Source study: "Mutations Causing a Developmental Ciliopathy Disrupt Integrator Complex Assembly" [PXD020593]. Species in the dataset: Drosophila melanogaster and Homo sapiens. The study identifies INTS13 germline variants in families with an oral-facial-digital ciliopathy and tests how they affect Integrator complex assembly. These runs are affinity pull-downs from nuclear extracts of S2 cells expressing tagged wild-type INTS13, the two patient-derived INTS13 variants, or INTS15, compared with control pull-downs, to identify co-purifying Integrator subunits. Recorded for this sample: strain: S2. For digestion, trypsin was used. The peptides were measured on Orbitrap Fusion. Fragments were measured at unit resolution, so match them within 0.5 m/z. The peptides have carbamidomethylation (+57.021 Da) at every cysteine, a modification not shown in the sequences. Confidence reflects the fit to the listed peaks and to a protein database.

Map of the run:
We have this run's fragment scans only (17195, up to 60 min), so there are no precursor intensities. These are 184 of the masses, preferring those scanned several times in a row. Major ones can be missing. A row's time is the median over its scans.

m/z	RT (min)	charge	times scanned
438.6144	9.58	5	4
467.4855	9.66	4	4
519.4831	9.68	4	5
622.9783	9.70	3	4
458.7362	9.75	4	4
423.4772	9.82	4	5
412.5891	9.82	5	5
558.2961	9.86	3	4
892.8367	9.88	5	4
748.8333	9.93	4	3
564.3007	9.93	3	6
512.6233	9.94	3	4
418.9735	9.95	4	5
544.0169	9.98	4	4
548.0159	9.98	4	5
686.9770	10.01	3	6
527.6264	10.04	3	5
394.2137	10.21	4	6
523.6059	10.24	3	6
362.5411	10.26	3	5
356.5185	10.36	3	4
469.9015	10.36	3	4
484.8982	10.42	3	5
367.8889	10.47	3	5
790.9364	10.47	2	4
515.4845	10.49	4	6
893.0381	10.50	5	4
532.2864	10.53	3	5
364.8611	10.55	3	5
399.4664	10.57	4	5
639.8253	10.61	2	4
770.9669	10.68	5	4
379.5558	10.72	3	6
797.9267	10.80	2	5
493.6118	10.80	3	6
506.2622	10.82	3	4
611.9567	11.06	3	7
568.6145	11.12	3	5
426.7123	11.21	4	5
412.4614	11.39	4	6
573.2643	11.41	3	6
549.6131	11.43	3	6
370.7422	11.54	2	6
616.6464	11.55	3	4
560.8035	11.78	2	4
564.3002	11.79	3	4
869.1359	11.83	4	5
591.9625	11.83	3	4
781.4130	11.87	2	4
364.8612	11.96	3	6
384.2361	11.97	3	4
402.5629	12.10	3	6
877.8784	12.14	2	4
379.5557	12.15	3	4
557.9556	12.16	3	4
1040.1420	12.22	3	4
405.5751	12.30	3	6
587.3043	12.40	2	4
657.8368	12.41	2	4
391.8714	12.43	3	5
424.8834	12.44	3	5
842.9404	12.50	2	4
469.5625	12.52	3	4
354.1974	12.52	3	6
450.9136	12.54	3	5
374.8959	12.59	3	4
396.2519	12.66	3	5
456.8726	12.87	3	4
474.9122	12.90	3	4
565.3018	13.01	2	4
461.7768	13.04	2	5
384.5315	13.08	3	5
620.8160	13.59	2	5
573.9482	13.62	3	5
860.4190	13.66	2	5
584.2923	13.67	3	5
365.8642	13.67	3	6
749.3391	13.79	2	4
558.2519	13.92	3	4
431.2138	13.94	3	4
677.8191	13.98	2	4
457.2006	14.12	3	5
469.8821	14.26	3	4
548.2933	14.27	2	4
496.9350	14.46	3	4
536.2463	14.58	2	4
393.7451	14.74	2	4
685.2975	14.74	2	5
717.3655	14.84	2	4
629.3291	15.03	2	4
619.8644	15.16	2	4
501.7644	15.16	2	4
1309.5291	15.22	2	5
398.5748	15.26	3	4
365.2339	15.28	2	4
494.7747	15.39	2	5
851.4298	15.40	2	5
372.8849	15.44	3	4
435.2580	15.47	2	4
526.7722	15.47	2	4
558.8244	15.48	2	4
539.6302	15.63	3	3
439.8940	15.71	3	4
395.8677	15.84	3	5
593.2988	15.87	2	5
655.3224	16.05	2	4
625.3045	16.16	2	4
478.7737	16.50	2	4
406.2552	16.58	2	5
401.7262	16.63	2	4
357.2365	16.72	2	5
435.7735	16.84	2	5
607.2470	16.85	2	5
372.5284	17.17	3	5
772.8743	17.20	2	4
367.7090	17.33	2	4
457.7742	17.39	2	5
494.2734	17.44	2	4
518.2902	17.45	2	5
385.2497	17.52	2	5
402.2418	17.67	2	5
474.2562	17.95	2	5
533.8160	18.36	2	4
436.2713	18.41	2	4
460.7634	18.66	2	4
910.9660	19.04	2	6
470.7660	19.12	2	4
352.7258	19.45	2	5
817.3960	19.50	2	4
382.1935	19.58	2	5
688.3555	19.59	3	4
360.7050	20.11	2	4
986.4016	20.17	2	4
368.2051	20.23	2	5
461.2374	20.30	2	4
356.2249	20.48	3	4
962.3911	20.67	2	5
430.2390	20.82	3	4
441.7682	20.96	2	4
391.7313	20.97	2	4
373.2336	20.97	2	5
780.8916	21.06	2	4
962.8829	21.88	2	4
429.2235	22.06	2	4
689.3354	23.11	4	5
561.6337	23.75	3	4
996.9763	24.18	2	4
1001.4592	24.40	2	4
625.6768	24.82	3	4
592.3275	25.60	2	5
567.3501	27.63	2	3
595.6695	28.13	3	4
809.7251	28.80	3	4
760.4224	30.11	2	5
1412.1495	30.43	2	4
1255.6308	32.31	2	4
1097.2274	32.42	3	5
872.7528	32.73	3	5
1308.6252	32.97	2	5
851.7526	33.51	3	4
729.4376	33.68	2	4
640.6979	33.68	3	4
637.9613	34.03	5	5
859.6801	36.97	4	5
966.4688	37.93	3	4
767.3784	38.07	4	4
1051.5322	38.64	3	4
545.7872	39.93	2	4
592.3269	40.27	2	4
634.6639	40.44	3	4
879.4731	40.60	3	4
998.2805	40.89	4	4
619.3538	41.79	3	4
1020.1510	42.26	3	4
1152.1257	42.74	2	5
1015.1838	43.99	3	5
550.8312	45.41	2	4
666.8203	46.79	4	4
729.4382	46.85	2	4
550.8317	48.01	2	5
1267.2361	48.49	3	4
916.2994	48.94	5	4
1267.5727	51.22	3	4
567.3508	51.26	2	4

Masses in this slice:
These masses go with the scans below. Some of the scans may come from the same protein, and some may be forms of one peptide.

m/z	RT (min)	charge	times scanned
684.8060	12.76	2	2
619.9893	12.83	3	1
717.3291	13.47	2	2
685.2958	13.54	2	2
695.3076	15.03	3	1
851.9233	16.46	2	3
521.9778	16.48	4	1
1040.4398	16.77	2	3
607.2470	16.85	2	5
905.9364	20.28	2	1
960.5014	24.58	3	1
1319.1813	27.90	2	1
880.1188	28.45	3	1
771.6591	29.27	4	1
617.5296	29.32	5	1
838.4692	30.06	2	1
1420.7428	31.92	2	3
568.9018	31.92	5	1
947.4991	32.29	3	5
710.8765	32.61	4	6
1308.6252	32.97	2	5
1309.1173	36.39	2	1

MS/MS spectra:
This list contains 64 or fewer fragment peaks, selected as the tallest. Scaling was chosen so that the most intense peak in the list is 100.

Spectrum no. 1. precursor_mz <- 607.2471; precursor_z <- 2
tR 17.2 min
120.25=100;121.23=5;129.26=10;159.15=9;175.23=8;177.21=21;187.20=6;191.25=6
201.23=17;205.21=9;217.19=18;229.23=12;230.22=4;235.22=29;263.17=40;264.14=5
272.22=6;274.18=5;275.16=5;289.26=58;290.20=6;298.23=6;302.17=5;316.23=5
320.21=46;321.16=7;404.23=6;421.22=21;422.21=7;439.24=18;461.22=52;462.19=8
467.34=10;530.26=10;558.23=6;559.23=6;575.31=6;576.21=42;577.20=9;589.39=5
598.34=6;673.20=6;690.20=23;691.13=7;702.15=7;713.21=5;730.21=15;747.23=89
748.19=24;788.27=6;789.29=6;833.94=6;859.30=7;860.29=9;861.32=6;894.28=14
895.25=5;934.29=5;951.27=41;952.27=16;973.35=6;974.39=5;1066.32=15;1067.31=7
Best match: FDGFGNN[Deamidated]GDNR
Estimated probability: 95%
Ions assigned:
- y1, 175.23
- a2, 235.22
- b2, 263.17
- y2-NH3, 272.22
- y2, 289.26
- b3-H2O, 302.17
- b3, 320.21
- y3, 404.23
- a4, 439.24
- y4, 461.22
- y4 isotope, 462.19
- b4 or y9-H2O²⁺, 467.34
- y5-H2O, 558.23
- y5, 576.21
- y5 isotope, 577.20
- prec-H2O²⁺, 598.34
- y6-NH3, 673.20
- y6, 690.20
- y6 isotope, 691.13
- y7-NH3, 730.21
- y7, 747.23
- y7 isotope, 748.19
- y8, 894.28
- y8 isotope, 895.25
- y9-NH3, 934.29
- y9, 951.27
- y9 isotope, 952.27
- y10, 1066.32
- y10 isotope, 1067.31

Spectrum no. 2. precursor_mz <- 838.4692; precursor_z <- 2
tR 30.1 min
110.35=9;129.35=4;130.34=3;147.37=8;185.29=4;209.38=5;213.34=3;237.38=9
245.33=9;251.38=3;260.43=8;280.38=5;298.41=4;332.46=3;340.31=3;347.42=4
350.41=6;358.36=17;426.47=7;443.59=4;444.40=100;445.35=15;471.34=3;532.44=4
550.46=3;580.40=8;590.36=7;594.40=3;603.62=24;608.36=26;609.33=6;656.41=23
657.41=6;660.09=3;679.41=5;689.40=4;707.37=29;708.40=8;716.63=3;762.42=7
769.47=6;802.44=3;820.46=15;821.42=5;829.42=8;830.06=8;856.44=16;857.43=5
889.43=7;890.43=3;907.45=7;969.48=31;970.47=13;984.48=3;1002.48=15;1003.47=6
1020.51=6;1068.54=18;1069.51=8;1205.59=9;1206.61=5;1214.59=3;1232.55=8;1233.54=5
Best match: EDLIHVLSLPDPSIK
Estimated probability: 99%
Ions assigned:
- immonium H, 110.35
- y1, 147.37
- b2, 245.33
- b3-H2O, 340.31
- y3, 347.42
- b3, 358.36
- y4, 444.40
- y4 isotope, 445.35
- b4, 471.34
- a5, 580.40
- b5-H2O, 590.36
- y11²⁺, 603.62
- b5, 608.36
- b5 isotope, 609.33
- y6, 656.41
- y6 isotope, 657.41
- y12²⁺, 660.09
- a6, 679.41
- b6-H2O, 689.40
- b6, 707.37
- b6 isotope, 708.40
- y13²⁺, 716.63
- y7, 769.47
- b7-H2O, 802.44
- b7, 820.46
- b7 isotope, 821.42
- y8, 856.44
- y8 isotope, 857.43
- b8-H2O, 889.43
- b8-H2O isotope, 890.43
- b8, 907.45
- y9, 969.48
- y9 isotope, 970.47
- b9-H2O, 1002.48
- b9-H2O isotope, 1003.47
- b9, 1020.51
- y10, 1068.54
- y10 isotope, 1069.51
- y11, 1205.59
- y11 isotope, 1206.61
- b11-H2O, 1214.59
- b11, 1232.55
- b11 isotope, 1233.54

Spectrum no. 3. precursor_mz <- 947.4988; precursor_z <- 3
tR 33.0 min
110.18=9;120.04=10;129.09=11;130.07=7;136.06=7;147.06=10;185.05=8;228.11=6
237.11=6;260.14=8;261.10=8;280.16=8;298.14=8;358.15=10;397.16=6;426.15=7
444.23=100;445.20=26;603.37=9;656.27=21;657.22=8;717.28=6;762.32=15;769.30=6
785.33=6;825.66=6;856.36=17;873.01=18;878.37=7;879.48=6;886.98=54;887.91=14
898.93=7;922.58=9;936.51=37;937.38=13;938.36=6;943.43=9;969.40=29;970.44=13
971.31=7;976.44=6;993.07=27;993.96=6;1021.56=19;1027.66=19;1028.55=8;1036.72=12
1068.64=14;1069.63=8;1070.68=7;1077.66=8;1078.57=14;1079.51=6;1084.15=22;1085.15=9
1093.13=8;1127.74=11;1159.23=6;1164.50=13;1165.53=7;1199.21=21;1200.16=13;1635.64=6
Against scan 2, this peptide measures about 1164.55 Da heavier. Shared peaks include scan 2's y1, y4, y6, y7, y8, y9, y10 and y11²⁺. Moved by the same mass: scan 2's b4 to 1635.64 (b14 here).
Best match: GFGYVELENREDLIHVLSLPDPSIK
Estimated probability: 99%
Ions assigned:
- immonium H, 110.18
- immonium F, 120.04
- y1-H2O, 129.09
- immonium Y, 136.06
- y1, 147.06
- y2, 260.14
- y5²⁺, 280.16
- a4, 397.16
- y4-H2O, 426.15
- y4, 444.23
- y4 isotope, 445.20
- y11²⁺, 603.37
- y6, 656.27
- y6 isotope, 657.22
- b13²⁺, 762.32
- y7, 769.30
- y8, 856.36
- b15²⁺, 886.98
- b16²⁺, 936.51
- y9, 969.40
- y9 isotope, 970.44
- b17²⁺, 993.07
- b18-H2O²⁺, 1027.66
- b18²⁺, 1036.72
- y10, 1068.64
- y10 isotope, 1069.63
- b19-H2O²⁺, 1084.15
- b19²⁺, 1093.13
- y20²⁺, 1159.23
- b10, 1165.53
- b21²⁺, 1199.21
- b14, 1635.64

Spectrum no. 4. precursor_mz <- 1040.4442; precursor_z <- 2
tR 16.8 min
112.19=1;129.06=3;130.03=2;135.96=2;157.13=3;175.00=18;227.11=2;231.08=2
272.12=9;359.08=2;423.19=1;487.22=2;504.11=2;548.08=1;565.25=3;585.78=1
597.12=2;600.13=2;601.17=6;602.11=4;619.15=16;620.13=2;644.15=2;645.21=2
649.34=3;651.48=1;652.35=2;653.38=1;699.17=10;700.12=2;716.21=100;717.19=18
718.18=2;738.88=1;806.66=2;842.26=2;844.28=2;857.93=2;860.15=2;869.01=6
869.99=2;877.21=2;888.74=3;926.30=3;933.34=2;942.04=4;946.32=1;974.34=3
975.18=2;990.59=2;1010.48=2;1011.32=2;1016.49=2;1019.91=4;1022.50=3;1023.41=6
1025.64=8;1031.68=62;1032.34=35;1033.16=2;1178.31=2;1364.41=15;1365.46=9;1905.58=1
Best match: RDSQNN[Deamidated]GSNFGYSSNFER
Estimated probability: 98%
Ions assigned:
- a1, 129.06
- immonium Y, 135.96
- y1-H2O, 157.13
- y1, 175.00
- b2, 272.12
- b3, 359.08
- b4, 487.22
- y4, 565.25
- b5, 601.17
- b6-NH3, 699.17
- b6-NH3 isotope, 700.12
- b6, 716.21
- b6 isotope, 717.19
- b8-H2O, 842.26
- b16²⁺, 888.74
- b9, 974.34
- prec-H2O²⁺, 1031.68
- prec-NH3²⁺, 1032.34
- b11, 1178.31
- y12, 1364.41
- y12 isotope, 1365.46

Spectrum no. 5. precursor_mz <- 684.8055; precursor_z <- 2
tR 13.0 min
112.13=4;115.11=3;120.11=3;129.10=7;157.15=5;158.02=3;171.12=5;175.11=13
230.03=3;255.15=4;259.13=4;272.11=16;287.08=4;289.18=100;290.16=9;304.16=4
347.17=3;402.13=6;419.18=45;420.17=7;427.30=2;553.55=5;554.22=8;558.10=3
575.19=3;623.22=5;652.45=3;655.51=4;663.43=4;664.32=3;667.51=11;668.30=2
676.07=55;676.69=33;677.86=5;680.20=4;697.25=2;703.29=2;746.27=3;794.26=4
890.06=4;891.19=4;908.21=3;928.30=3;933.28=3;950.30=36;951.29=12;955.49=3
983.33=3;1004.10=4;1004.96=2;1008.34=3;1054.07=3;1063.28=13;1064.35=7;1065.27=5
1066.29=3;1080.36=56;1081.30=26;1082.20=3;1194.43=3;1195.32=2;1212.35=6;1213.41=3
Best match: RFDGFGNNGDNR
Estimated probability: 99%
Ions assigned:
- immonium F, 120.11
- a1, 129.10
- y1, 175.11
- y2-NH3, 272.11
- b2-NH3, 287.08
- y2, 289.18
- b2, 304.16
- b3-NH3, 402.13
- b3, 419.18
- b3 isotope, 420.17
- y5-NH3, 558.10
- y5, 575.19
- b5, 623.22
- prec-H2O²⁺, 676.07
- prec-NH3²⁺, 676.69
- b6, 680.20
- y7, 746.27
- b7, 794.26
- b8-NH3, 891.19
- b8, 908.21
- y9-NH3, 933.28
- y9, 950.30
- y9 isotope, 951.29
- b10-NH3, 1063.28
- b10-NH3 isotope, 1064.35
- b10, 1080.36
- b10 isotope, 1081.30
- y11, 1212.35
- y11 isotope, 1213.41

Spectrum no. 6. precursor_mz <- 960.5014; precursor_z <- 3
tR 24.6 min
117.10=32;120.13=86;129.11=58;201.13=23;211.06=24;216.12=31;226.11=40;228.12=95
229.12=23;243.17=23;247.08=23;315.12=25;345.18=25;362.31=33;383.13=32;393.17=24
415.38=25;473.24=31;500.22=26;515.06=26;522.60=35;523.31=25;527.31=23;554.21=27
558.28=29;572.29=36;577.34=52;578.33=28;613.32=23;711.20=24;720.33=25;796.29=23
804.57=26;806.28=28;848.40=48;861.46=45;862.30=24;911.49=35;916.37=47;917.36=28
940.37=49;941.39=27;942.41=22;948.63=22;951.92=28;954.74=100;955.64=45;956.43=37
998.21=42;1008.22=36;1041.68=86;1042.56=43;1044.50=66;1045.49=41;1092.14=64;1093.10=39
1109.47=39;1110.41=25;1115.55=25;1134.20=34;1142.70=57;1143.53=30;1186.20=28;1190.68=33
Best match: NKGTVISLQSFLCNSDAPVGTTQVSKK
Estimated probability: 90%
Ions assigned:
- immonium F, 120.13
- y1-H2O, 129.11
- b4²⁺, 201.13
- b2, 243.17
- y3-NH3, 345.18
- y3, 362.31
- b5, 500.22
- b10²⁺, 515.06
- y11²⁺, 558.28
- b6, 613.32
- y15²⁺ or b8-NH3, 796.29
- y8, 848.40
- prec-H2O³⁺, 954.74
- y10, 1044.50
- y10 isotope, 1045.49
- y11, 1115.55
- y21²⁺, 1134.20
- y22²⁺, 1190.68

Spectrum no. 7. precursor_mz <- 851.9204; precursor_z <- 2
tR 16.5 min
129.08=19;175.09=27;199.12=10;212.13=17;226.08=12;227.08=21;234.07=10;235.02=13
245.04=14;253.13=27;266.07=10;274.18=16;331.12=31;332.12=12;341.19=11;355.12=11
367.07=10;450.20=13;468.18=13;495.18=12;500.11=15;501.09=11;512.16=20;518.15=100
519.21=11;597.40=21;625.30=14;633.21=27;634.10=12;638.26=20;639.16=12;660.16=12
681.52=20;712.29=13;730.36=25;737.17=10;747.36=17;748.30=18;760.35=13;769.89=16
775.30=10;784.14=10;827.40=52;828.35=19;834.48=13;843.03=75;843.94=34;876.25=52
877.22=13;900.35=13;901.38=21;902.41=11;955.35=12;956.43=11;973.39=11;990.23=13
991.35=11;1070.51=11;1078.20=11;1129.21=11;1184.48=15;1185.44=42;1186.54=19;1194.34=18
Best match: IRIELSN[Deamidated]ENDQQSR
Estimated probability: 98%
Ions assigned:
- y1, 175.09
- y2-NH3, 245.04
- b2-NH3, 253.13
- a3, 355.12
- b4-NH3, 495.18
- b4, 512.16
- y4, 518.15
- y4 isotope, 519.21
- a5, 597.40
- b5, 625.30
- y5, 633.21
- y5 isotope, 634.10
- b6, 712.29
- y6, 747.36
- b7, 827.40
- b7 isotope, 828.35
- prec-H2O²⁺, 843.03
- y7, 876.25
- y7 isotope, 877.22
- y8, 991.35
- b9, 1070.51
- y9, 1078.20
- b10, 1185.44
- b10 isotope, 1186.54

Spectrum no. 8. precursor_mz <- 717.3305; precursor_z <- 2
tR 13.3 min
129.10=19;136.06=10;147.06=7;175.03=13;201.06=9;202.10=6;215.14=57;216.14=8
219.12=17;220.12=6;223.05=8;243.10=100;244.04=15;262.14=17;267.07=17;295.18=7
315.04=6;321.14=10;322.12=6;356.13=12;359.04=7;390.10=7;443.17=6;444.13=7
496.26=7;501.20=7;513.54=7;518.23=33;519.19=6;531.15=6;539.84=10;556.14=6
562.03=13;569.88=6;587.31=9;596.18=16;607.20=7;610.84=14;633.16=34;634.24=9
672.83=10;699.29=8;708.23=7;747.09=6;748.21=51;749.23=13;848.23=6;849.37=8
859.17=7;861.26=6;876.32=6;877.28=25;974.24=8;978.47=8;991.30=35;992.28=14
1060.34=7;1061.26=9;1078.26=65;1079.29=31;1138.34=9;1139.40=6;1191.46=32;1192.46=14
Relative to scan 7, the neutral mass is about 269.18 Da lighter. The peaks in common include that scan's y1, y4, y5, y8 and y9. Shifted by that mass: that scan's b4 to 243.10 (b2 here), b5 to 356.13 (b3 here), b6 to 443.17 (b4 here).
Best match: IELSNEN[Deamidated]DQQSR
Estimated probability: 90%
Ions assigned:
- y1, 175.03
- a2, 215.14
- b2, 243.10
- y2, 262.14
- b3, 356.13
- y3, 390.10
- b4, 443.17
- y8²⁺, 496.26
- y4-NH3, 501.20
- y4, 518.23
- y4 isotope, 519.19
- y9²⁺, 539.84
- y10-H2O²⁺, 587.31
- y10²⁺, 596.18
- y5, 633.16
- y5 isotope, 634.24
- prec-H2O²⁺, 708.23
- y6, 748.21
- y6 isotope, 749.23
- y7, 877.28
- y8-NH3, 974.24
- y8, 991.30
- y8 isotope, 992.28
- y9-H2O, 1060.34
- y9-NH3, 1061.26
- y9, 1078.26
- y9 isotope, 1079.29
- y10, 1191.46
- y10 isotope, 1192.46

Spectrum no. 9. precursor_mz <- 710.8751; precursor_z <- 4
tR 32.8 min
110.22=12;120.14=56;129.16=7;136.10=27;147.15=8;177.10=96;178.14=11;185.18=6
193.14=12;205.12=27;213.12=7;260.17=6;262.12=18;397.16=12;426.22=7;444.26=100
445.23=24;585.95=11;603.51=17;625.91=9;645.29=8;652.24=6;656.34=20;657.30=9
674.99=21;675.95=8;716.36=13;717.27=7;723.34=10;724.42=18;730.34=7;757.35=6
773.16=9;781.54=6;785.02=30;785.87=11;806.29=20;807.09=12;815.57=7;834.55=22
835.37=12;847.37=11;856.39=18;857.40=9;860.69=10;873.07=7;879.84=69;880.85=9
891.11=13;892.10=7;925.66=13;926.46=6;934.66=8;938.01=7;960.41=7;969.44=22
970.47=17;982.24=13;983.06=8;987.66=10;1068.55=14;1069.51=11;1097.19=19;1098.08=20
Same neutral mass as scan 3, at another charge and at about the same time. Shared peaks include that scan's y1, y2, y4, y6, y8, y9, y10 and y11²⁺.
Best match: GFGYVELENREDLIHVLSLPDPSIK
Estimated probability: 99%
Ions assigned:
- immonium F, 120.14
- y1-H2O, 129.16
- immonium Y, 136.10
- y1, 147.15
- a2, 177.10
- b2, 205.12
- b4²⁺, 213.12
- y2, 260.17
- b3, 262.12
- a4, 397.16
- y4-H2O, 426.22
- y4, 444.26
- y4 isotope, 445.23
- y11²⁺, 603.51
- y6, 656.34
- y6 isotope, 657.30
- y13²⁺, 716.36
- y19³⁺, 730.34
- y21³⁺, 806.29
- y8, 856.39
- y8 isotope, 857.40
- y23³⁺, 879.84
- y9, 969.44
- y9 isotope, 970.47
- y10, 1068.55
- y10 isotope, 1069.51

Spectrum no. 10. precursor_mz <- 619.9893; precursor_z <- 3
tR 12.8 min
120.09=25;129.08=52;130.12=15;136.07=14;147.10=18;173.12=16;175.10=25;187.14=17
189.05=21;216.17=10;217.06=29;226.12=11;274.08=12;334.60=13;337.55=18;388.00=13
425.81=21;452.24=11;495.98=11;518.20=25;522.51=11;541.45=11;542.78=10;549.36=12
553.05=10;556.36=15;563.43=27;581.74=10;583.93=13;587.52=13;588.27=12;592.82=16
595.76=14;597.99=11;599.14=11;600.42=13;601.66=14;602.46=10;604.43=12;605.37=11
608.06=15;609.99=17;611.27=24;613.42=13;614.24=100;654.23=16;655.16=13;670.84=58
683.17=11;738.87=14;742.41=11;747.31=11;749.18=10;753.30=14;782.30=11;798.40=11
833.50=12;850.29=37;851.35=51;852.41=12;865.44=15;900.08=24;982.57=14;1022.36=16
Against scan 7, this peptide measures about 155.12 Da heavier. The peaks in common include scan 7's y1, y4 and y6. Shifted by that mass: scan 7's b7 to 982.57 (b8 here).
Best match: RIRIELSNENDQQSR
Estimated probability: 99%
Ions assigned:
- a1, 129.08
- y1, 175.10
- y8²⁺, 495.98
- y4, 518.20
- b9²⁺, 556.36
- y10²⁺, 595.76
- b10²⁺, 613.42
- prec-H2O³⁺, 614.24
- b11²⁺, 670.84
- y6, 747.31
- y14²⁺, 851.35
- b8, 982.57

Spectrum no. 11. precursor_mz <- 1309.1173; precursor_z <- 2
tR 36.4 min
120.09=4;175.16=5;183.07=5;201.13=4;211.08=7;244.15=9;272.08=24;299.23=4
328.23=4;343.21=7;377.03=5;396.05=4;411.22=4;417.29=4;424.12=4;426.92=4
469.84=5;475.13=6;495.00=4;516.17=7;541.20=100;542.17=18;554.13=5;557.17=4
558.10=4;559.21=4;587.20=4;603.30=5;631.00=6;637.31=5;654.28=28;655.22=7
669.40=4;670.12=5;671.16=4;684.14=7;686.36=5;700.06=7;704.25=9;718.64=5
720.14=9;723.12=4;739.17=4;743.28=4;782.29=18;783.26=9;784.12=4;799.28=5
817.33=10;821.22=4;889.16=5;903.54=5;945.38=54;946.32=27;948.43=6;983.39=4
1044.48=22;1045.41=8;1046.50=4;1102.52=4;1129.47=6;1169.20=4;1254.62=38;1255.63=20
Best match: N[Deamidated]LDGDDSDDGSGTLPLVYQLPTAPR
Estimated probability: 90%
Ions assigned:
- y1, 175.16
- a2, 201.13
- b2-H2O, 211.08
- y2, 272.08
- y3, 343.21
- b5, 516.17
- y5, 541.20
- y5 isotope, 542.17
- b6, 631.00
- y6-NH3, 637.31
- y6, 654.28
- y6 isotope, 655.22
- b7-H2O, 700.06
- y7, 782.29
- y7 isotope, 783.26
- y8, 945.38
- y8 isotope, 946.32
- y9, 1044.48
- y9 isotope, 1045.41
- y11, 1254.62
- y11 isotope, 1255.63

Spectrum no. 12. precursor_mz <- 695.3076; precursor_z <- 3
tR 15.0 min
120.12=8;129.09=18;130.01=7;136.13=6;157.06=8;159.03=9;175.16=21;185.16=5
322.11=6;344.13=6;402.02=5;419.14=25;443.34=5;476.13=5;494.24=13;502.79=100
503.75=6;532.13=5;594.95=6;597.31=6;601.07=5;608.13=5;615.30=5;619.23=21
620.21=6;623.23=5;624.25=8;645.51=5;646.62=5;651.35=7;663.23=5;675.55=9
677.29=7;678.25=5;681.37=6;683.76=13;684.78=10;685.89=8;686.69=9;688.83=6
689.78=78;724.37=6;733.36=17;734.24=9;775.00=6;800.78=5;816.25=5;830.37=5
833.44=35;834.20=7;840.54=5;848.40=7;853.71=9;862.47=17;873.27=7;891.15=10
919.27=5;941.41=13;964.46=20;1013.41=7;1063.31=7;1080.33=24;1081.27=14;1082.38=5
Relative to scan 5, the neutral mass is about 715.30 Da heavier. Recurring here: scan 5's b3, b5, b10 and y1.
Best match: RFDGFGNNGDNRDSGNWR
Estimated probability: 99%
Ions assigned:
- immonium F, 120.12
- a1, 129.09
- y1-H2O, 157.06
- immonium W, 159.03
- y1, 175.16
- y2-NH3, 344.13
- b3, 419.14
- b4, 476.13
- y8²⁺, 502.79
- y5, 619.23
- y5 isotope, 620.21
- b5, 623.23
- b6-NH3, 663.23
- b12²⁺, 675.55
- b13²⁺, 733.36
- y6, 734.24
- y15²⁺, 833.44
- b16-H2O²⁺ or b16-NH3²⁺, 853.71
- b16²⁺, 862.47
- y16²⁺, 891.15
- y17²⁺, 964.46
- b10, 1080.33
- b10 isotope, 1081.27

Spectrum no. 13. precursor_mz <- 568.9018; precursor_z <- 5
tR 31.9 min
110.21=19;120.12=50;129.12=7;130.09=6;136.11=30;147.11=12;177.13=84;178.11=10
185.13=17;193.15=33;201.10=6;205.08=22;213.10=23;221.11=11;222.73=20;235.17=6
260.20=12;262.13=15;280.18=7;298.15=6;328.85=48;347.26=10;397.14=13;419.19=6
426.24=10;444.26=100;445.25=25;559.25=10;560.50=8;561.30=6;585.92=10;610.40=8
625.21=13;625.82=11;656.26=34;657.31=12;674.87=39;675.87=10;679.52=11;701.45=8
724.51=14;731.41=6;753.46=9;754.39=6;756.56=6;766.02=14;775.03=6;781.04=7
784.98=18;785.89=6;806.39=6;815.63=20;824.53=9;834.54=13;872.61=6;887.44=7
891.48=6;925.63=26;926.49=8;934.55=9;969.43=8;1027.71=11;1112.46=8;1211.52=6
Same neutral mass as scan 9, in a different charge state. Shared peaks include scan 9's b3, b4²⁺, y1, y2, y4, y6, y9 and y21³⁺.
Best match: GFGYVELENREDLIHVLSLPDPSIK
Estimated probability: 90%
Ions assigned:
- immonium F, 120.12
- y1-H2O, 129.12
- immonium Y, 136.11
- y1, 147.11
- a2, 177.13
- b2, 205.08
- b4²⁺, 213.10
- y4²⁺, 222.73
- y2, 260.20
- b3, 262.13
- y5²⁺, 280.18
- y6²⁺, 328.85
- y3, 347.26
- a4, 397.14
- y4-H2O, 426.24
- y4, 444.26
- y4 isotope, 445.25
- y5, 559.25
- y6, 656.26
- y6 isotope, 657.31
- y21³⁺, 806.39
- y9, 969.43
- b18-H2O²⁺, 1027.71

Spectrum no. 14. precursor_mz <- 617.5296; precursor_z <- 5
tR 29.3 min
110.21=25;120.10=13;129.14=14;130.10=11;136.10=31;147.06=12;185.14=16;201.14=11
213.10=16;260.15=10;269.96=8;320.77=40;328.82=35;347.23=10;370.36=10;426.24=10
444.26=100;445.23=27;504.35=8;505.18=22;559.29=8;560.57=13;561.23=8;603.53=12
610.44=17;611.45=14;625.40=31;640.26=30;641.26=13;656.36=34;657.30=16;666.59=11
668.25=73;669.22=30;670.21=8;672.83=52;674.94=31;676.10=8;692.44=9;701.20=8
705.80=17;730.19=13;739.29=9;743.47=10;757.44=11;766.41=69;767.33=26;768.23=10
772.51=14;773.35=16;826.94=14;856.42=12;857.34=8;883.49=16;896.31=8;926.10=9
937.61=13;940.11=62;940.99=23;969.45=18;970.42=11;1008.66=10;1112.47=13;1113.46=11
Compared with scan 3, this peptide measures about 243.14 Da heavier. Shared peaks include scan 3's y1, y2, y4, y6, y8, y9 and y11²⁺. Moved by the same mass, divided by the ion's charge: scan 3's b13²⁺ to 883.49 (b15²⁺ here), b15²⁺ to 1008.66 (b17²⁺ here).
Best match: SRGFGYVELENREDLIHVLSLPDPSIK
Estimated probability: 99%
Ions assigned:
- immonium F, 120.10
- immonium Y, 136.10
- y1, 147.06
- y2, 260.15
- y6²⁺, 328.82
- y3, 347.23
- y4-H2O, 426.24
- y4, 444.26
- y4 isotope, 445.23
- b5, 505.18
- y5, 559.29
- y11²⁺, 603.53
- a6, 640.26
- y6, 656.36
- y6 isotope, 657.30
- b6, 668.25
- b6 isotope, 669.22
- b17³⁺, 672.83
- y18³⁺, 692.44
- y19³⁺, 730.19
- a7, 739.29
- b14²⁺, 826.94
- y8, 856.42
- y8 isotope, 857.34
- b15²⁺, 883.49
- b8, 896.31
- b16²⁺, 940.11
- y9, 969.45
- y9 isotope, 970.42
- b17²⁺, 1008.66

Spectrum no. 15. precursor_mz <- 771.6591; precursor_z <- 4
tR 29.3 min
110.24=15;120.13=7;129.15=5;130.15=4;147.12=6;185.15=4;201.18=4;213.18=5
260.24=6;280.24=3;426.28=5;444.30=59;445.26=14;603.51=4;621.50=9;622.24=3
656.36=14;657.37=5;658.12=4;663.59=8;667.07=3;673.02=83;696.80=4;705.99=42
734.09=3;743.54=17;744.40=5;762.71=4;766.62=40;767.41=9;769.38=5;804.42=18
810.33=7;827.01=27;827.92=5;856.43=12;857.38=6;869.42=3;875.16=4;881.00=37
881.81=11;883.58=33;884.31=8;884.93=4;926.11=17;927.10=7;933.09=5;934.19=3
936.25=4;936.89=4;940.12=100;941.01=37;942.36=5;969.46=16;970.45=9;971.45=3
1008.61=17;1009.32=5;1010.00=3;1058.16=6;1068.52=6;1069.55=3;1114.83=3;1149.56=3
The same neutral mass as scan 14, in a different charge state and at about the same time. The peaks in common include that scan's b17³⁺, y1, y2, y4, y6, y8, y9 and y11²⁺.
Best match: SRGFGYVELENREDLIHVLSLPDPSIK
Estimated probability: 99%
Ions assigned:
- immonium H, 110.24
- immonium F, 120.13
- y1-H2O, 129.15
- y1, 147.12
- y2, 260.24
- y5²⁺, 280.24
- y4-H2O, 426.28
- y4, 444.30
- y4 isotope, 445.26
- y11²⁺, 603.51
- y6, 656.36
- y6 isotope, 657.37
- b17³⁺, 673.02
- b18³⁺, 705.99
- b19³⁺, 743.54
- b21-H2O³⁺ or b21-NH3³⁺, 804.42
- b14²⁺, 827.01
- y8, 856.43
- y8 isotope, 857.38
- b23³⁺, 881.00
- b15²⁺, 883.58
- b16²⁺, 940.12
- y9, 969.46
- y9 isotope, 970.45
- b17²⁺, 1008.61
- b18²⁺, 1058.16

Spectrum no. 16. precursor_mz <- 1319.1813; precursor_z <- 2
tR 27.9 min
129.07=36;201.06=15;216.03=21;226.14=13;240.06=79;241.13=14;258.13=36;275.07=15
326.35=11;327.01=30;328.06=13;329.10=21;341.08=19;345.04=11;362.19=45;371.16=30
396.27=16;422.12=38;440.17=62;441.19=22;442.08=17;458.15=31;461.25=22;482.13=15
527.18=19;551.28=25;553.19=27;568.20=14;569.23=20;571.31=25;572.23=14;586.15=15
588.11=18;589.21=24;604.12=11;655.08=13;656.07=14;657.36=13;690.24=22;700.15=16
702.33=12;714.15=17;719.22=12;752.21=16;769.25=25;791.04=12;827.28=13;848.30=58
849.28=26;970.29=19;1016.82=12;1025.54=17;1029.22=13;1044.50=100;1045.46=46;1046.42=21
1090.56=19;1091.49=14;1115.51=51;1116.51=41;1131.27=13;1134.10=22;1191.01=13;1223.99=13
Relative to scan 6, the neutral mass is about 242.13 Da lighter. The peaks in common include that scan's y3, y8, y10, y11 and y21²⁺. Moved by the same mass: scan 6's b5 to 258.13 (b3 here), b6 to 371.16 (b4 here).
Best match: GTVISLQSFLCNSDAPVGTTQVSKK
Estimated probability: 99%
Ions assigned:
- y1-H2O, 129.07
- b3-H2O, 240.06
- b3, 258.13
- y2, 275.07
- y3-NH3, 345.04
- y3, 362.19
- b4, 371.16
- b5-H2O, 440.17
- b5-H2O isotope, 441.19
- b5, 458.15
- y4, 461.25
- b6-H2O, 553.19
- b6, 571.31
- y5, 589.21
- y6, 690.24
- b8-NH3, 769.25
- y8, 848.30
- y8 isotope, 849.28
- y10, 1044.50
- y10 isotope, 1045.46
- y20²⁺, 1090.56
- y11, 1115.51
- y11 isotope, 1116.51
- y21²⁺, 1134.10

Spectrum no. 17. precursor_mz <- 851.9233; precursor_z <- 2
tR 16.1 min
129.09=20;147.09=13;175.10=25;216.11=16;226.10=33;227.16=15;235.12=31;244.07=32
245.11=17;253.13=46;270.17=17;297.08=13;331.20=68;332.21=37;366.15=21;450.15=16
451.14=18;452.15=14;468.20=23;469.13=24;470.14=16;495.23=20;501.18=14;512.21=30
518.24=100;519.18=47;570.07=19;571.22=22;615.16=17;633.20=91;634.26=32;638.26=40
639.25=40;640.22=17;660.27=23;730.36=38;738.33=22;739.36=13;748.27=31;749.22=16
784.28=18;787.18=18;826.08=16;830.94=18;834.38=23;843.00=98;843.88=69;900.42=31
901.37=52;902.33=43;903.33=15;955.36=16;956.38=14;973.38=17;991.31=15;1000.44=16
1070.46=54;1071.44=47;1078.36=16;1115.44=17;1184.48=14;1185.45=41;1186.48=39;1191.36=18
The same precursor as scan 7 and at about the same time. A modification may sit on another residue here, which would move the fragments between the two sites. Shared peaks include scan 7's b4, b9, b10, y1, y4, y5, y8 and y9.
Best match: IRIELSNEN[Deamidated]DQQSR
Estimated probability: 98%
Ions assigned:
- y1, 175.10
- y2-H2O, 244.07
- b2-NH3, 253.13
- b2, 270.17
- b3-NH3, 366.15
- b4-NH3, 495.23
- y4-NH3, 501.18
- b4, 512.21
- y4, 518.24
- y4 isotope, 519.18
- y5-H2O, 615.16
- y5, 633.20
- y5 isotope, 634.26
- y6, 748.27
- y6 isotope, 749.22
- prec-H2O²⁺, 843.00
- b8, 955.36
- y8, 991.31
- b9, 1070.46
- b9 isotope, 1071.44
- y9, 1078.36
- b10, 1185.45
- b10 isotope, 1186.48
- y10, 1191.36

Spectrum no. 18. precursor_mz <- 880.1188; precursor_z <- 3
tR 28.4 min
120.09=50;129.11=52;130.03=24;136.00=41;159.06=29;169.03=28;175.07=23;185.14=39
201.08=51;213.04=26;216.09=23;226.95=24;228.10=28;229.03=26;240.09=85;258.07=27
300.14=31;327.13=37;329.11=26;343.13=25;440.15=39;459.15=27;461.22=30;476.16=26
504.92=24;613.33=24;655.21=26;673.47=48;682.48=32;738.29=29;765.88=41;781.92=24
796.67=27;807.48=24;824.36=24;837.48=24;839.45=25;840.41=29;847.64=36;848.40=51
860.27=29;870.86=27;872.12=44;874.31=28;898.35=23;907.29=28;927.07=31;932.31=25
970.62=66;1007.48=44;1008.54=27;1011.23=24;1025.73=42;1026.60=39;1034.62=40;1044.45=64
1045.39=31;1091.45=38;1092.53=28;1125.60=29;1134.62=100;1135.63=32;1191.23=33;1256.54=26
Compared with scan 16, this peptide measures about 0.99 Da heavier. Recurring here: scan 16's b3, y4, y8 and y10.
Best match: GTVISLQSFLCN[Deamidated]SDAPVGTTQVSKK
Estimated probability: 75%
Ions assigned:
- immonium F, 120.09
- y1-H2O, 129.11
- b2, 159.06
- b3-H2O, 240.09
- b3, 258.07
- y4, 461.22
- b16-H2O²⁺, 837.48
- y8, 848.40
- prec-H2O³⁺, 874.31
- y17²⁺, 927.07
- y18²⁺, 970.62
- b20²⁺, 1025.73
- y19²⁺, 1034.62
- y10, 1044.45
- y10 isotope, 1045.39
- y20²⁺, 1091.45
- y21-H2O²⁺, 1125.60
- y21²⁺, 1134.62
- y22²⁺, 1191.23

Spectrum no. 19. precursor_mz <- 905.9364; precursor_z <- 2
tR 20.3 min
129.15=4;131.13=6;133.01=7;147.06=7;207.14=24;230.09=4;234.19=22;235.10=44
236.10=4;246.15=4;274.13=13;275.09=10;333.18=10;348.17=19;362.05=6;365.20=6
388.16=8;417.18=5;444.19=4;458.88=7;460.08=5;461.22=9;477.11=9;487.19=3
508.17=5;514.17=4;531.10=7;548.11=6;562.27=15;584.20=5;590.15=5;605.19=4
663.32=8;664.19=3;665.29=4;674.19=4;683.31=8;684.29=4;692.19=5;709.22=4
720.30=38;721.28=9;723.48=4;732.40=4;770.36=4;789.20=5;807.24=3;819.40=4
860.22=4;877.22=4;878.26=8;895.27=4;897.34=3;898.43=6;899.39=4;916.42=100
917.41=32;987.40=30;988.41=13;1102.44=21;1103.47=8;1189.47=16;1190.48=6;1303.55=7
Best match: SFLCNSDAPVGTTQVSK
Estimated probability: 99%
Ions assigned:
- y1, 147.06
- a2, 207.14
- y2, 234.19
- b2, 235.10
- y3, 333.18
- b3, 348.17
- y4-NH3, 444.19
- y9²⁺, 458.88
- y4, 461.22
- b4, 508.17
- y5, 562.27
- b5-NH3, 605.19
- y6, 663.32
- y6 isotope, 664.19
- b6-NH3, 692.19
- b6, 709.22
- y7, 720.30
- y7 isotope, 721.28
- y14²⁺, 732.40
- b7-NH3, 807.24
- y8, 819.40
- b8-H2O, 877.22
- b8-NH3, 878.26
- b8, 895.27
- y9-H2O, 898.43
- y9, 916.42
- y9 isotope, 917.41
- y10, 987.40
- y10 isotope, 988.41
- y11, 1102.44
- y11 isotope, 1103.47
- y12, 1189.47
- y12 isotope, 1190.48
- y13, 1303.55

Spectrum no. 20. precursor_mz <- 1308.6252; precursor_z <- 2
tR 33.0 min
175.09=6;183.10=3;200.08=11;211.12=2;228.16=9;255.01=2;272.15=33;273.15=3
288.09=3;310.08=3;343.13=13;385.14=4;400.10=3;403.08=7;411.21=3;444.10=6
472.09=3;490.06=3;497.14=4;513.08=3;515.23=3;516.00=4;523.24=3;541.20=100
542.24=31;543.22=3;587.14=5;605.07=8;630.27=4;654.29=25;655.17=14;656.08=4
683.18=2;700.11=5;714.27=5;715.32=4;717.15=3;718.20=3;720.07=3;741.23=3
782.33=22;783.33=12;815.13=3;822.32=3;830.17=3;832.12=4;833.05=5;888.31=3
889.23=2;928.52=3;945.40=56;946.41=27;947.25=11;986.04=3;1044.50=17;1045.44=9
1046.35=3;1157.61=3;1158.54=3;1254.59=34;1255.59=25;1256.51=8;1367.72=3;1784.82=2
Compared with scan 11, the neutral mass is about 0.98 Da lighter. Recurring here: scan 11's y1, y2, y5, y6, y7, y8, y9 and y11.
Best match: NLDGDDSDDGSGTLPLVYQLPTAPR
Estimated probability: 99%
Ions assigned:
- y1, 175.09
- a2, 200.08
- b2-NH3, 211.12
- b2, 228.16
- y2-NH3, 255.01
- y2, 272.15
- b3 or y3, 343.13
- b4, 400.10
- y4, 444.10
- b5-H2O, 497.14
- b5, 515.23
- y5-H2O, 523.24
- y5, 541.20
- y5 isotope, 542.24
- b6, 630.27
- y6, 654.29
- y6 isotope, 655.17
- b7-NH3, 700.11
- b7, 717.15
- y7, 782.33
- y7 isotope, 783.33
- b8-NH3, 815.13
- b8, 832.12
- y8-NH3, 928.52
- y8, 945.40
- y8 isotope, 946.41
- b9, 947.25
- y9, 1044.50
- y9 isotope, 1045.44
- y10, 1157.61
- y11, 1254.59
- y11 isotope, 1255.59
- y12, 1367.72
- y17, 1784.82

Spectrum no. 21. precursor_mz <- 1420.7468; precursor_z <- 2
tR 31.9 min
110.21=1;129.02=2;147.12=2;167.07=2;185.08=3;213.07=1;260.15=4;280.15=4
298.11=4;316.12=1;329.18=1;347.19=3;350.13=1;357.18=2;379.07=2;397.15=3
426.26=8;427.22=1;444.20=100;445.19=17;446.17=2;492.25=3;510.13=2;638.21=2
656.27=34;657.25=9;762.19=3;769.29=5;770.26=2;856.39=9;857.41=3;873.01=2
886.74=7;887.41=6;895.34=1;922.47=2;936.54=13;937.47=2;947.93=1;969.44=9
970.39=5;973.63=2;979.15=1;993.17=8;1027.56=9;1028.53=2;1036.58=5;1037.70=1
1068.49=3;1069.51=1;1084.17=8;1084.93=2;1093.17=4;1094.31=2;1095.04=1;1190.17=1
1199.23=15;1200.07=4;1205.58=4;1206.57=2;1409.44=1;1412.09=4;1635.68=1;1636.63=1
The same neutral mass as scan 3, in a different charge state. Shared peaks include scan 3's b21²⁺, y2, y4, y6, y7, y8, y9 and y10.
Best match: GFGYVELENREDLIHVLSLPDPSIK
Estimated probability: 99%
Ions assigned:
- y1-H2O, 129.02
- y2, 260.15
- y3, 347.19
- a4, 397.15
- y4-H2O, 426.26
- y4, 444.20
- y4 isotope, 445.19
- y6, 656.27
- y6 isotope, 657.25
- y7, 769.29
- y7 isotope, 770.26
- y8, 856.39
- y8 isotope, 857.41
- b8, 895.34
- b16²⁺, 936.54
- y9, 969.44
- y9 isotope, 970.39
- y17²⁺, 973.63
- b17²⁺, 993.17
- b18-H2O²⁺, 1027.56
- b18²⁺, 1036.58
- y10, 1068.49
- y10 isotope, 1069.51
- b19²⁺, 1093.17
- b21²⁺, 1199.23
- y11, 1205.58
- y11 isotope, 1206.57
- b14, 1635.68
- b14 isotope, 1636.63

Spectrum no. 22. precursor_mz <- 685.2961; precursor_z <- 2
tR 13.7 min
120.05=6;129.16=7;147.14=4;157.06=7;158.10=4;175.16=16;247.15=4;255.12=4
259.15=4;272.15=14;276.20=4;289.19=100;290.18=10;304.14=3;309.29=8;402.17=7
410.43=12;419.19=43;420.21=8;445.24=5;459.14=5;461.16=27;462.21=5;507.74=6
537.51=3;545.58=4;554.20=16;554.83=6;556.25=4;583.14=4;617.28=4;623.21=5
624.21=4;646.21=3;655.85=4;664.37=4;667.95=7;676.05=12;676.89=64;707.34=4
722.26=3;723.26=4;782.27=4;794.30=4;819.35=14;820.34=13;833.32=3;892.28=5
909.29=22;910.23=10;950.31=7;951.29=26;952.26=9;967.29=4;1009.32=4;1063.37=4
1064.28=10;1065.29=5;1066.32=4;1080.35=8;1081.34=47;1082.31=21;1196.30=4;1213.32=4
Against scan 5, this peptide measures about 0.98 Da heavier. Recurring here: that scan's b2, b3, b5, b7, y1 and y2.
Best match: RFDGFGNN[Deamidated]GDNR
Estimated probability: 99%
Ions assigned:
- immonium F, 120.05
- a1, 129.16
- y1-H2O, 157.06
- y1, 175.16
- y2-NH3, 272.15
- a2, 276.20
- y2, 289.19
- b2, 304.14
- b3-NH3, 402.17
- b3, 419.19
- b3 isotope, 420.21
- b4-NH3, 459.14
- y4, 461.16
- y4 isotope, 462.21
- b5, 623.21
- prec-H2O²⁺, 676.05
- b7, 794.30
- b8-NH3, 892.28
- b8, 909.29
- b8 isotope, 910.23
- y9, 951.29
- y9 isotope, 952.26
- b10-H2O, 1063.37
- b10-NH3, 1064.28
- b10-NH3 isotope, 1065.29
- b10, 1081.34
- b10 isotope, 1082.31
- y11, 1213.32

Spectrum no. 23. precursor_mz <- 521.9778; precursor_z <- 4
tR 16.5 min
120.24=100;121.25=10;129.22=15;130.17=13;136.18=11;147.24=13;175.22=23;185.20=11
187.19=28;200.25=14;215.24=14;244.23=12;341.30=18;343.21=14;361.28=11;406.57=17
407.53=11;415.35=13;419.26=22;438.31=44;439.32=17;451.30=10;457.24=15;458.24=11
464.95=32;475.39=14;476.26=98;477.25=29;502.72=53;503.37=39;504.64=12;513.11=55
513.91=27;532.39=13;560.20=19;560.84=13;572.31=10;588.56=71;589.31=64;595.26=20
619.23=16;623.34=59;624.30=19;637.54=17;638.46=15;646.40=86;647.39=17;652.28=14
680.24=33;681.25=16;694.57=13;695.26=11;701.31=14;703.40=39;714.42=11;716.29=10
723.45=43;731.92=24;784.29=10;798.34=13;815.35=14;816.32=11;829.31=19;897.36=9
Compared with scan 12, the neutral mass is about 0.98 Da heavier. Recurring here: scan 12's b3, b4, b5, y1, y5 and y8²⁺.
Best match: RFDGFGNN[Deamidated]GDNRDSGNWR
Estimated probability: 80%
Could also be: RFDGFGNNGDN[Deamidated]RDSGNWR 10%
Ions assigned under the best match:
- immonium F, 120.24
- a1, 129.22
- y1, 175.22
- y2-H2O, 343.21
- y2, 361.28
- b3, 419.26
- y3-H2O, 457.24
- y3 or b9-NH3²⁺, 475.39
- b4, 476.26
- b4 isotope, 477.25
- y8²⁺, 502.72
- y4 or b10-H2O²⁺, 532.39
- y9²⁺, 560.20
- y10²⁺, 588.56
- y5, 619.23
- b5, 623.34
- b5 isotope, 624.30
- y11²⁺, 646.40
- b6, 680.24
- b6 isotope, 681.25
- y12²⁺, 703.40
- y13²⁺, 731.92

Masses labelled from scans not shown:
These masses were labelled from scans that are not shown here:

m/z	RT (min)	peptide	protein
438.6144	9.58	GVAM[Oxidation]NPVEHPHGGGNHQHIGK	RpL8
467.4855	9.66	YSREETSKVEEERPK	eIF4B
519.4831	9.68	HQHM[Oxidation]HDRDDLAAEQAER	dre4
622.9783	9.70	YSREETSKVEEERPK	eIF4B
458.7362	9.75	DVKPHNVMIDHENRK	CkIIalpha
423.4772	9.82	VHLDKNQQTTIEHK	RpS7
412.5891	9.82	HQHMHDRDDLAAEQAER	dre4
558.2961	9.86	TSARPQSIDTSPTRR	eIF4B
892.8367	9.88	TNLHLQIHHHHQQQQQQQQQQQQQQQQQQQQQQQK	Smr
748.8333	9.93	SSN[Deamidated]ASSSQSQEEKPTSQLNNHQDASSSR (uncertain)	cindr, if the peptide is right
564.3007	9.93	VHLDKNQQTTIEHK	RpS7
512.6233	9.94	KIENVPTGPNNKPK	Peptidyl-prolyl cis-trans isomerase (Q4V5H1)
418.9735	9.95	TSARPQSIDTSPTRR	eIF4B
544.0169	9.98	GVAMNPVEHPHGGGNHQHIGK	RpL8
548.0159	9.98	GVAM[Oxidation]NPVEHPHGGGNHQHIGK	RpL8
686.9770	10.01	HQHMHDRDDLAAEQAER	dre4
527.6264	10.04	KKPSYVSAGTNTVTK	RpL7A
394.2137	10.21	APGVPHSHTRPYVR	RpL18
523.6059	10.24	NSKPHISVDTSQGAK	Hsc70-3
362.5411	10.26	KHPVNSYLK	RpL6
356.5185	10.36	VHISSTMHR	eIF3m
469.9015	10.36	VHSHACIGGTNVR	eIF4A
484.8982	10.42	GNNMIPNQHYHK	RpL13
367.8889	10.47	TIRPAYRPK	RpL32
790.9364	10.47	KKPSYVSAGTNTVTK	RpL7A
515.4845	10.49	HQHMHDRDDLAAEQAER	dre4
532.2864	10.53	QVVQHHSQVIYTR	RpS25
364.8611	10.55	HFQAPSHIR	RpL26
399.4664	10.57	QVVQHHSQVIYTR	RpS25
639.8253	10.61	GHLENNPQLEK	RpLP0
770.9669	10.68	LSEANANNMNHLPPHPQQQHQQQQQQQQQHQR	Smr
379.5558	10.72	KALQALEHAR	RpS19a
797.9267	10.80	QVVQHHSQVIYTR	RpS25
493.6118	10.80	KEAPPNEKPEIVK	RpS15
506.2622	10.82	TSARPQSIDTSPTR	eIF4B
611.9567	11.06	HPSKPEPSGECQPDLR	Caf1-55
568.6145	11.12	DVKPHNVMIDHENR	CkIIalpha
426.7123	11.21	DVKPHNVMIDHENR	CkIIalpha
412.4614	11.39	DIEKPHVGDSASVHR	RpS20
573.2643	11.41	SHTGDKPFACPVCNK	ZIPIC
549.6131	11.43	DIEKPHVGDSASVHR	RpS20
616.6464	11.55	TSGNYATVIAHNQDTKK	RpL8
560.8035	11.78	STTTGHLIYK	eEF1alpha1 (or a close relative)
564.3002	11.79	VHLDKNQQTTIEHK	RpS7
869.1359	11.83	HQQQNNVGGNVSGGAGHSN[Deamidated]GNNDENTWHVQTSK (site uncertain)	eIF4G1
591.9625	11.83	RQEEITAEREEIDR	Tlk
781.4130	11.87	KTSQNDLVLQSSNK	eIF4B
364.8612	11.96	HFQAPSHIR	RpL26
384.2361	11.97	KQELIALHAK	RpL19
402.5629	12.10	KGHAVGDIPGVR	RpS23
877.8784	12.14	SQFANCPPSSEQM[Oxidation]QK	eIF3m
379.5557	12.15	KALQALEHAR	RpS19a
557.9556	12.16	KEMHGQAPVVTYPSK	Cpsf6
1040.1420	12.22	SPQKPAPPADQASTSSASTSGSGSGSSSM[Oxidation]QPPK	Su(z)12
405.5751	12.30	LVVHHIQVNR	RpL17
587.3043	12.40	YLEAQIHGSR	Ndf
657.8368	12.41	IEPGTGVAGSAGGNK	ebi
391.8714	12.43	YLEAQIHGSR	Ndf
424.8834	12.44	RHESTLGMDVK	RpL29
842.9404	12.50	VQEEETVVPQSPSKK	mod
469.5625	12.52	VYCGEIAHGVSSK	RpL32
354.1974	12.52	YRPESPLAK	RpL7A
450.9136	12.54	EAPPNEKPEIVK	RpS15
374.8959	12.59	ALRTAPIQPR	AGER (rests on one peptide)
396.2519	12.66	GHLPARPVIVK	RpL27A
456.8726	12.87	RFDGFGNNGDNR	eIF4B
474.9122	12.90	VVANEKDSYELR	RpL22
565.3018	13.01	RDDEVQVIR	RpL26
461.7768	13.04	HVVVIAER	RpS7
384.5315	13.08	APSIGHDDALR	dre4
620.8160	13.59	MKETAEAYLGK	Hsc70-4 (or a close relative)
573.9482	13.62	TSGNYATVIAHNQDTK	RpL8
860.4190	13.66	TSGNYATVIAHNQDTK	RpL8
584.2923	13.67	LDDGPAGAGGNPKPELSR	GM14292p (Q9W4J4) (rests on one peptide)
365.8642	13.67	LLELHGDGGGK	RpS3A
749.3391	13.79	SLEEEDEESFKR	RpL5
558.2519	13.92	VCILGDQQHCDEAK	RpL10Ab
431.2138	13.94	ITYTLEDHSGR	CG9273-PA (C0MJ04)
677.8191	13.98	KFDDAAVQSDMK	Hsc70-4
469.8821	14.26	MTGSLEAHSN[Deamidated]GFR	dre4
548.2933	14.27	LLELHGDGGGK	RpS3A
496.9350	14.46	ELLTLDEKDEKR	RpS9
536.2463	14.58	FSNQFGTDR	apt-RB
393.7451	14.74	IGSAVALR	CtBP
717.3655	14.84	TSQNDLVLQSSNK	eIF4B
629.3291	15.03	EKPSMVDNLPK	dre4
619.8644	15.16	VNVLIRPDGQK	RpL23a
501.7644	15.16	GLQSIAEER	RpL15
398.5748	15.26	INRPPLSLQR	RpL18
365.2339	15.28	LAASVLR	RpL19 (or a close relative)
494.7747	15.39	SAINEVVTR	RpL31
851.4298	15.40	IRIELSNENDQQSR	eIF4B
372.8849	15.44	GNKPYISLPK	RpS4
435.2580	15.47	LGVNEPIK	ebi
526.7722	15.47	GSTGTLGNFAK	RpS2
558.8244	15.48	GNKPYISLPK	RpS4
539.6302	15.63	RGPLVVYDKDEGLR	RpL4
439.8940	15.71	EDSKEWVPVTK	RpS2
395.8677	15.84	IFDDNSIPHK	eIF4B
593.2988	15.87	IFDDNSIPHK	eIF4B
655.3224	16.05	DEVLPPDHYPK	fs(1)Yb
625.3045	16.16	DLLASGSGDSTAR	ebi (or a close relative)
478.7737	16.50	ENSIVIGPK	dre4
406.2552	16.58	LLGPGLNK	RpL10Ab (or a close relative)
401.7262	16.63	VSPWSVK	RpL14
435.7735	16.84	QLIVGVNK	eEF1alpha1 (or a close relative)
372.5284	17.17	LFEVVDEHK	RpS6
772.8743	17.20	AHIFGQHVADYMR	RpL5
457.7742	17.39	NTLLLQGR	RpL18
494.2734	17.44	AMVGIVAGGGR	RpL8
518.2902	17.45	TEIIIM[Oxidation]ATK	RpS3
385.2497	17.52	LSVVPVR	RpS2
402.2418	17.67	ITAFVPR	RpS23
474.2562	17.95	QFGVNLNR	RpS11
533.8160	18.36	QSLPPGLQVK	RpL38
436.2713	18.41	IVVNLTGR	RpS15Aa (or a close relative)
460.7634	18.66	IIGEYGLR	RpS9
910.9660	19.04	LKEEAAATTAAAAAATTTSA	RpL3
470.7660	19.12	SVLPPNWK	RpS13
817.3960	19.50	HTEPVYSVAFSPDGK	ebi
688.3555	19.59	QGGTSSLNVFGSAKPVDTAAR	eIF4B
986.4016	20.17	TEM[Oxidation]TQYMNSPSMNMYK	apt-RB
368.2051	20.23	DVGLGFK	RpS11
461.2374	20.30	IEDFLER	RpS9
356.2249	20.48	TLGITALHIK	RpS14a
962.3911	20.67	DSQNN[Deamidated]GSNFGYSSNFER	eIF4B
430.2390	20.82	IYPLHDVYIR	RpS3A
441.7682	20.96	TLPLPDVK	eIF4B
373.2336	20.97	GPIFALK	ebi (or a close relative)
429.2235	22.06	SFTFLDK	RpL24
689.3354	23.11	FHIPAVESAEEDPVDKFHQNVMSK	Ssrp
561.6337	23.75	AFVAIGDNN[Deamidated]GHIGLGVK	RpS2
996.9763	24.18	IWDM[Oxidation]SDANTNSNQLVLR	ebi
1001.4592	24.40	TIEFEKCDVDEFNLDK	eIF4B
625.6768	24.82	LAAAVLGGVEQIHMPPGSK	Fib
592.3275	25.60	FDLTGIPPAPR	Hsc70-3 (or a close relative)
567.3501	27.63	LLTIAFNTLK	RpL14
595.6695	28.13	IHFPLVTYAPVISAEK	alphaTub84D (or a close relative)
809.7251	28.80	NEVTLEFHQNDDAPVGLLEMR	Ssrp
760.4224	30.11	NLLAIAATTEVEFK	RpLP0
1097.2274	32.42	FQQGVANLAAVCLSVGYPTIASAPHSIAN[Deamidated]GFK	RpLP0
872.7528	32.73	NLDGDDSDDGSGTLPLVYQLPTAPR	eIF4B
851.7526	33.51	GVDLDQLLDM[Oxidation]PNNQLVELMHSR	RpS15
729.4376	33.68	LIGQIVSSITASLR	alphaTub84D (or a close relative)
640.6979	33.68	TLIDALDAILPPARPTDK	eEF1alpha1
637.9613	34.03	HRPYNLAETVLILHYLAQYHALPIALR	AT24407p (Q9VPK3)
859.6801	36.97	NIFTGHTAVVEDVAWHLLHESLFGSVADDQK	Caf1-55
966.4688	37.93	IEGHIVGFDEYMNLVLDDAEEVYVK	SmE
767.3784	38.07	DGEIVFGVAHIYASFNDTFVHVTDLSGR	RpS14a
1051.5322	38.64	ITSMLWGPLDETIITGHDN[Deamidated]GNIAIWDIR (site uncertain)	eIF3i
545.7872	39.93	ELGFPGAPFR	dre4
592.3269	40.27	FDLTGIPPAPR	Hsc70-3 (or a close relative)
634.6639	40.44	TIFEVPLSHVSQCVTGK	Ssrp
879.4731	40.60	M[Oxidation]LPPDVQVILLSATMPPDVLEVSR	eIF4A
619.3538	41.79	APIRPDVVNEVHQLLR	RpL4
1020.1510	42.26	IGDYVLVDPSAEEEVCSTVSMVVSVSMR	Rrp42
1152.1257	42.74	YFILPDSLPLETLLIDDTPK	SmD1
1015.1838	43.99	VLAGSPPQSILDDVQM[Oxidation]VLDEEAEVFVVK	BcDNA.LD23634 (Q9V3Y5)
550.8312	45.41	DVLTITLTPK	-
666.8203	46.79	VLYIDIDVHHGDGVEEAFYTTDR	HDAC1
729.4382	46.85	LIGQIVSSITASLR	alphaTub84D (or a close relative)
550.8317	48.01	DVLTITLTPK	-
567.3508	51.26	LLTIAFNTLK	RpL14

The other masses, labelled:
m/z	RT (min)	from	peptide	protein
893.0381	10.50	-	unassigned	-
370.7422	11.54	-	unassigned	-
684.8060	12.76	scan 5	RFDGFGNNGDNR	eIF4B
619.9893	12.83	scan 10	RIRIELSNENDQQSR	eIF4B
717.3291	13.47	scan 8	IELSNEN[Deamidated]DQQSR	eIF4B
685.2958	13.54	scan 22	RFDGFGNN[Deamidated]GDNR	eIF4B
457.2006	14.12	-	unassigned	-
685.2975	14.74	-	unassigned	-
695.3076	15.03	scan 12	RFDGFGNNGDNRDSGNWR	eIF4B
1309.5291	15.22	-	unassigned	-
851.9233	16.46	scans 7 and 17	IRIELSN[Deamidated]ENDQQSR	eIF4B
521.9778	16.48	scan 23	RFDGFGNN[Deamidated]GDNRDSGNWR (site uncertain)	eIF4B
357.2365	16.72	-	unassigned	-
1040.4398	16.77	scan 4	RDSQNN[Deamidated]GSNFGYSSNFER	eIF4B
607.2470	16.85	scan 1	FDGFGNN[Deamidated]GDNR	eIF4B
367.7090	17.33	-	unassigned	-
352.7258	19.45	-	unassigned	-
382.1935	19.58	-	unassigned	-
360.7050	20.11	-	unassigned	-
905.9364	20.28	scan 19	SFLCNSDAPVGTTQVSK	eIF4B
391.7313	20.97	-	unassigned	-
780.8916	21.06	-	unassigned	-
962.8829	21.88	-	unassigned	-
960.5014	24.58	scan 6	NKGTVISLQSFLCNSDAPVGTTQVSKK	eIF4B
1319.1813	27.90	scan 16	GTVISLQSFLCNSDAPVGTTQVSKK	eIF4B
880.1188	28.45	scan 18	GTVISLQSFLCN[Deamidated]SDAPVGTTQVSKK (uncertain)	eIF4B, if the peptide is right
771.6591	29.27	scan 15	SRGFGYVELENREDLIHVLSLPDPSIK	eIF4B
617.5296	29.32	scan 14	SRGFGYVELENREDLIHVLSLPDPSIK	eIF4B
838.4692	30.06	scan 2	EDLIHVLSLPDPSIK	eIF4B
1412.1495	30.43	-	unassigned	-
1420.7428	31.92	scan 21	GFGYVELENREDLIHVLSLPDPSIK	eIF4B
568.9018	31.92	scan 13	GFGYVELENREDLIHVLSLPDPSIK	eIF4B
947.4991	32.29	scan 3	GFGYVELENREDLIHVLSLPDPSIK	eIF4B
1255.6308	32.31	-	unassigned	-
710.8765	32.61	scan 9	GFGYVELENREDLIHVLSLPDPSIK	eIF4B
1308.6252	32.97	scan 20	NLDGDDSDDGSGTLPLVYQLPTAPR	eIF4B
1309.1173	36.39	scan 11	N[Deamidated]LDGDDSDDGSGTLPLVYQLPTAPR	eIF4B
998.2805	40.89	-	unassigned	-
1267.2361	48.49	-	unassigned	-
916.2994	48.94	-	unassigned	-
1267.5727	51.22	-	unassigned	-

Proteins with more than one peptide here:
- Scans 1, 2, 3, 4, 5, 6, 7, 8, 9, 10, 11, 12, 13, 14, 15, 16, 17, 19, 20, 21, 22 and 23: 14 peptides of Eukaryotic initiation factor 4B (eIF4B, Q7PLL3). These scans cover residues 11-37, 40-64, 120-146, 149-163 and 169-204 of its 459 residues. Scan 18 may belong here too.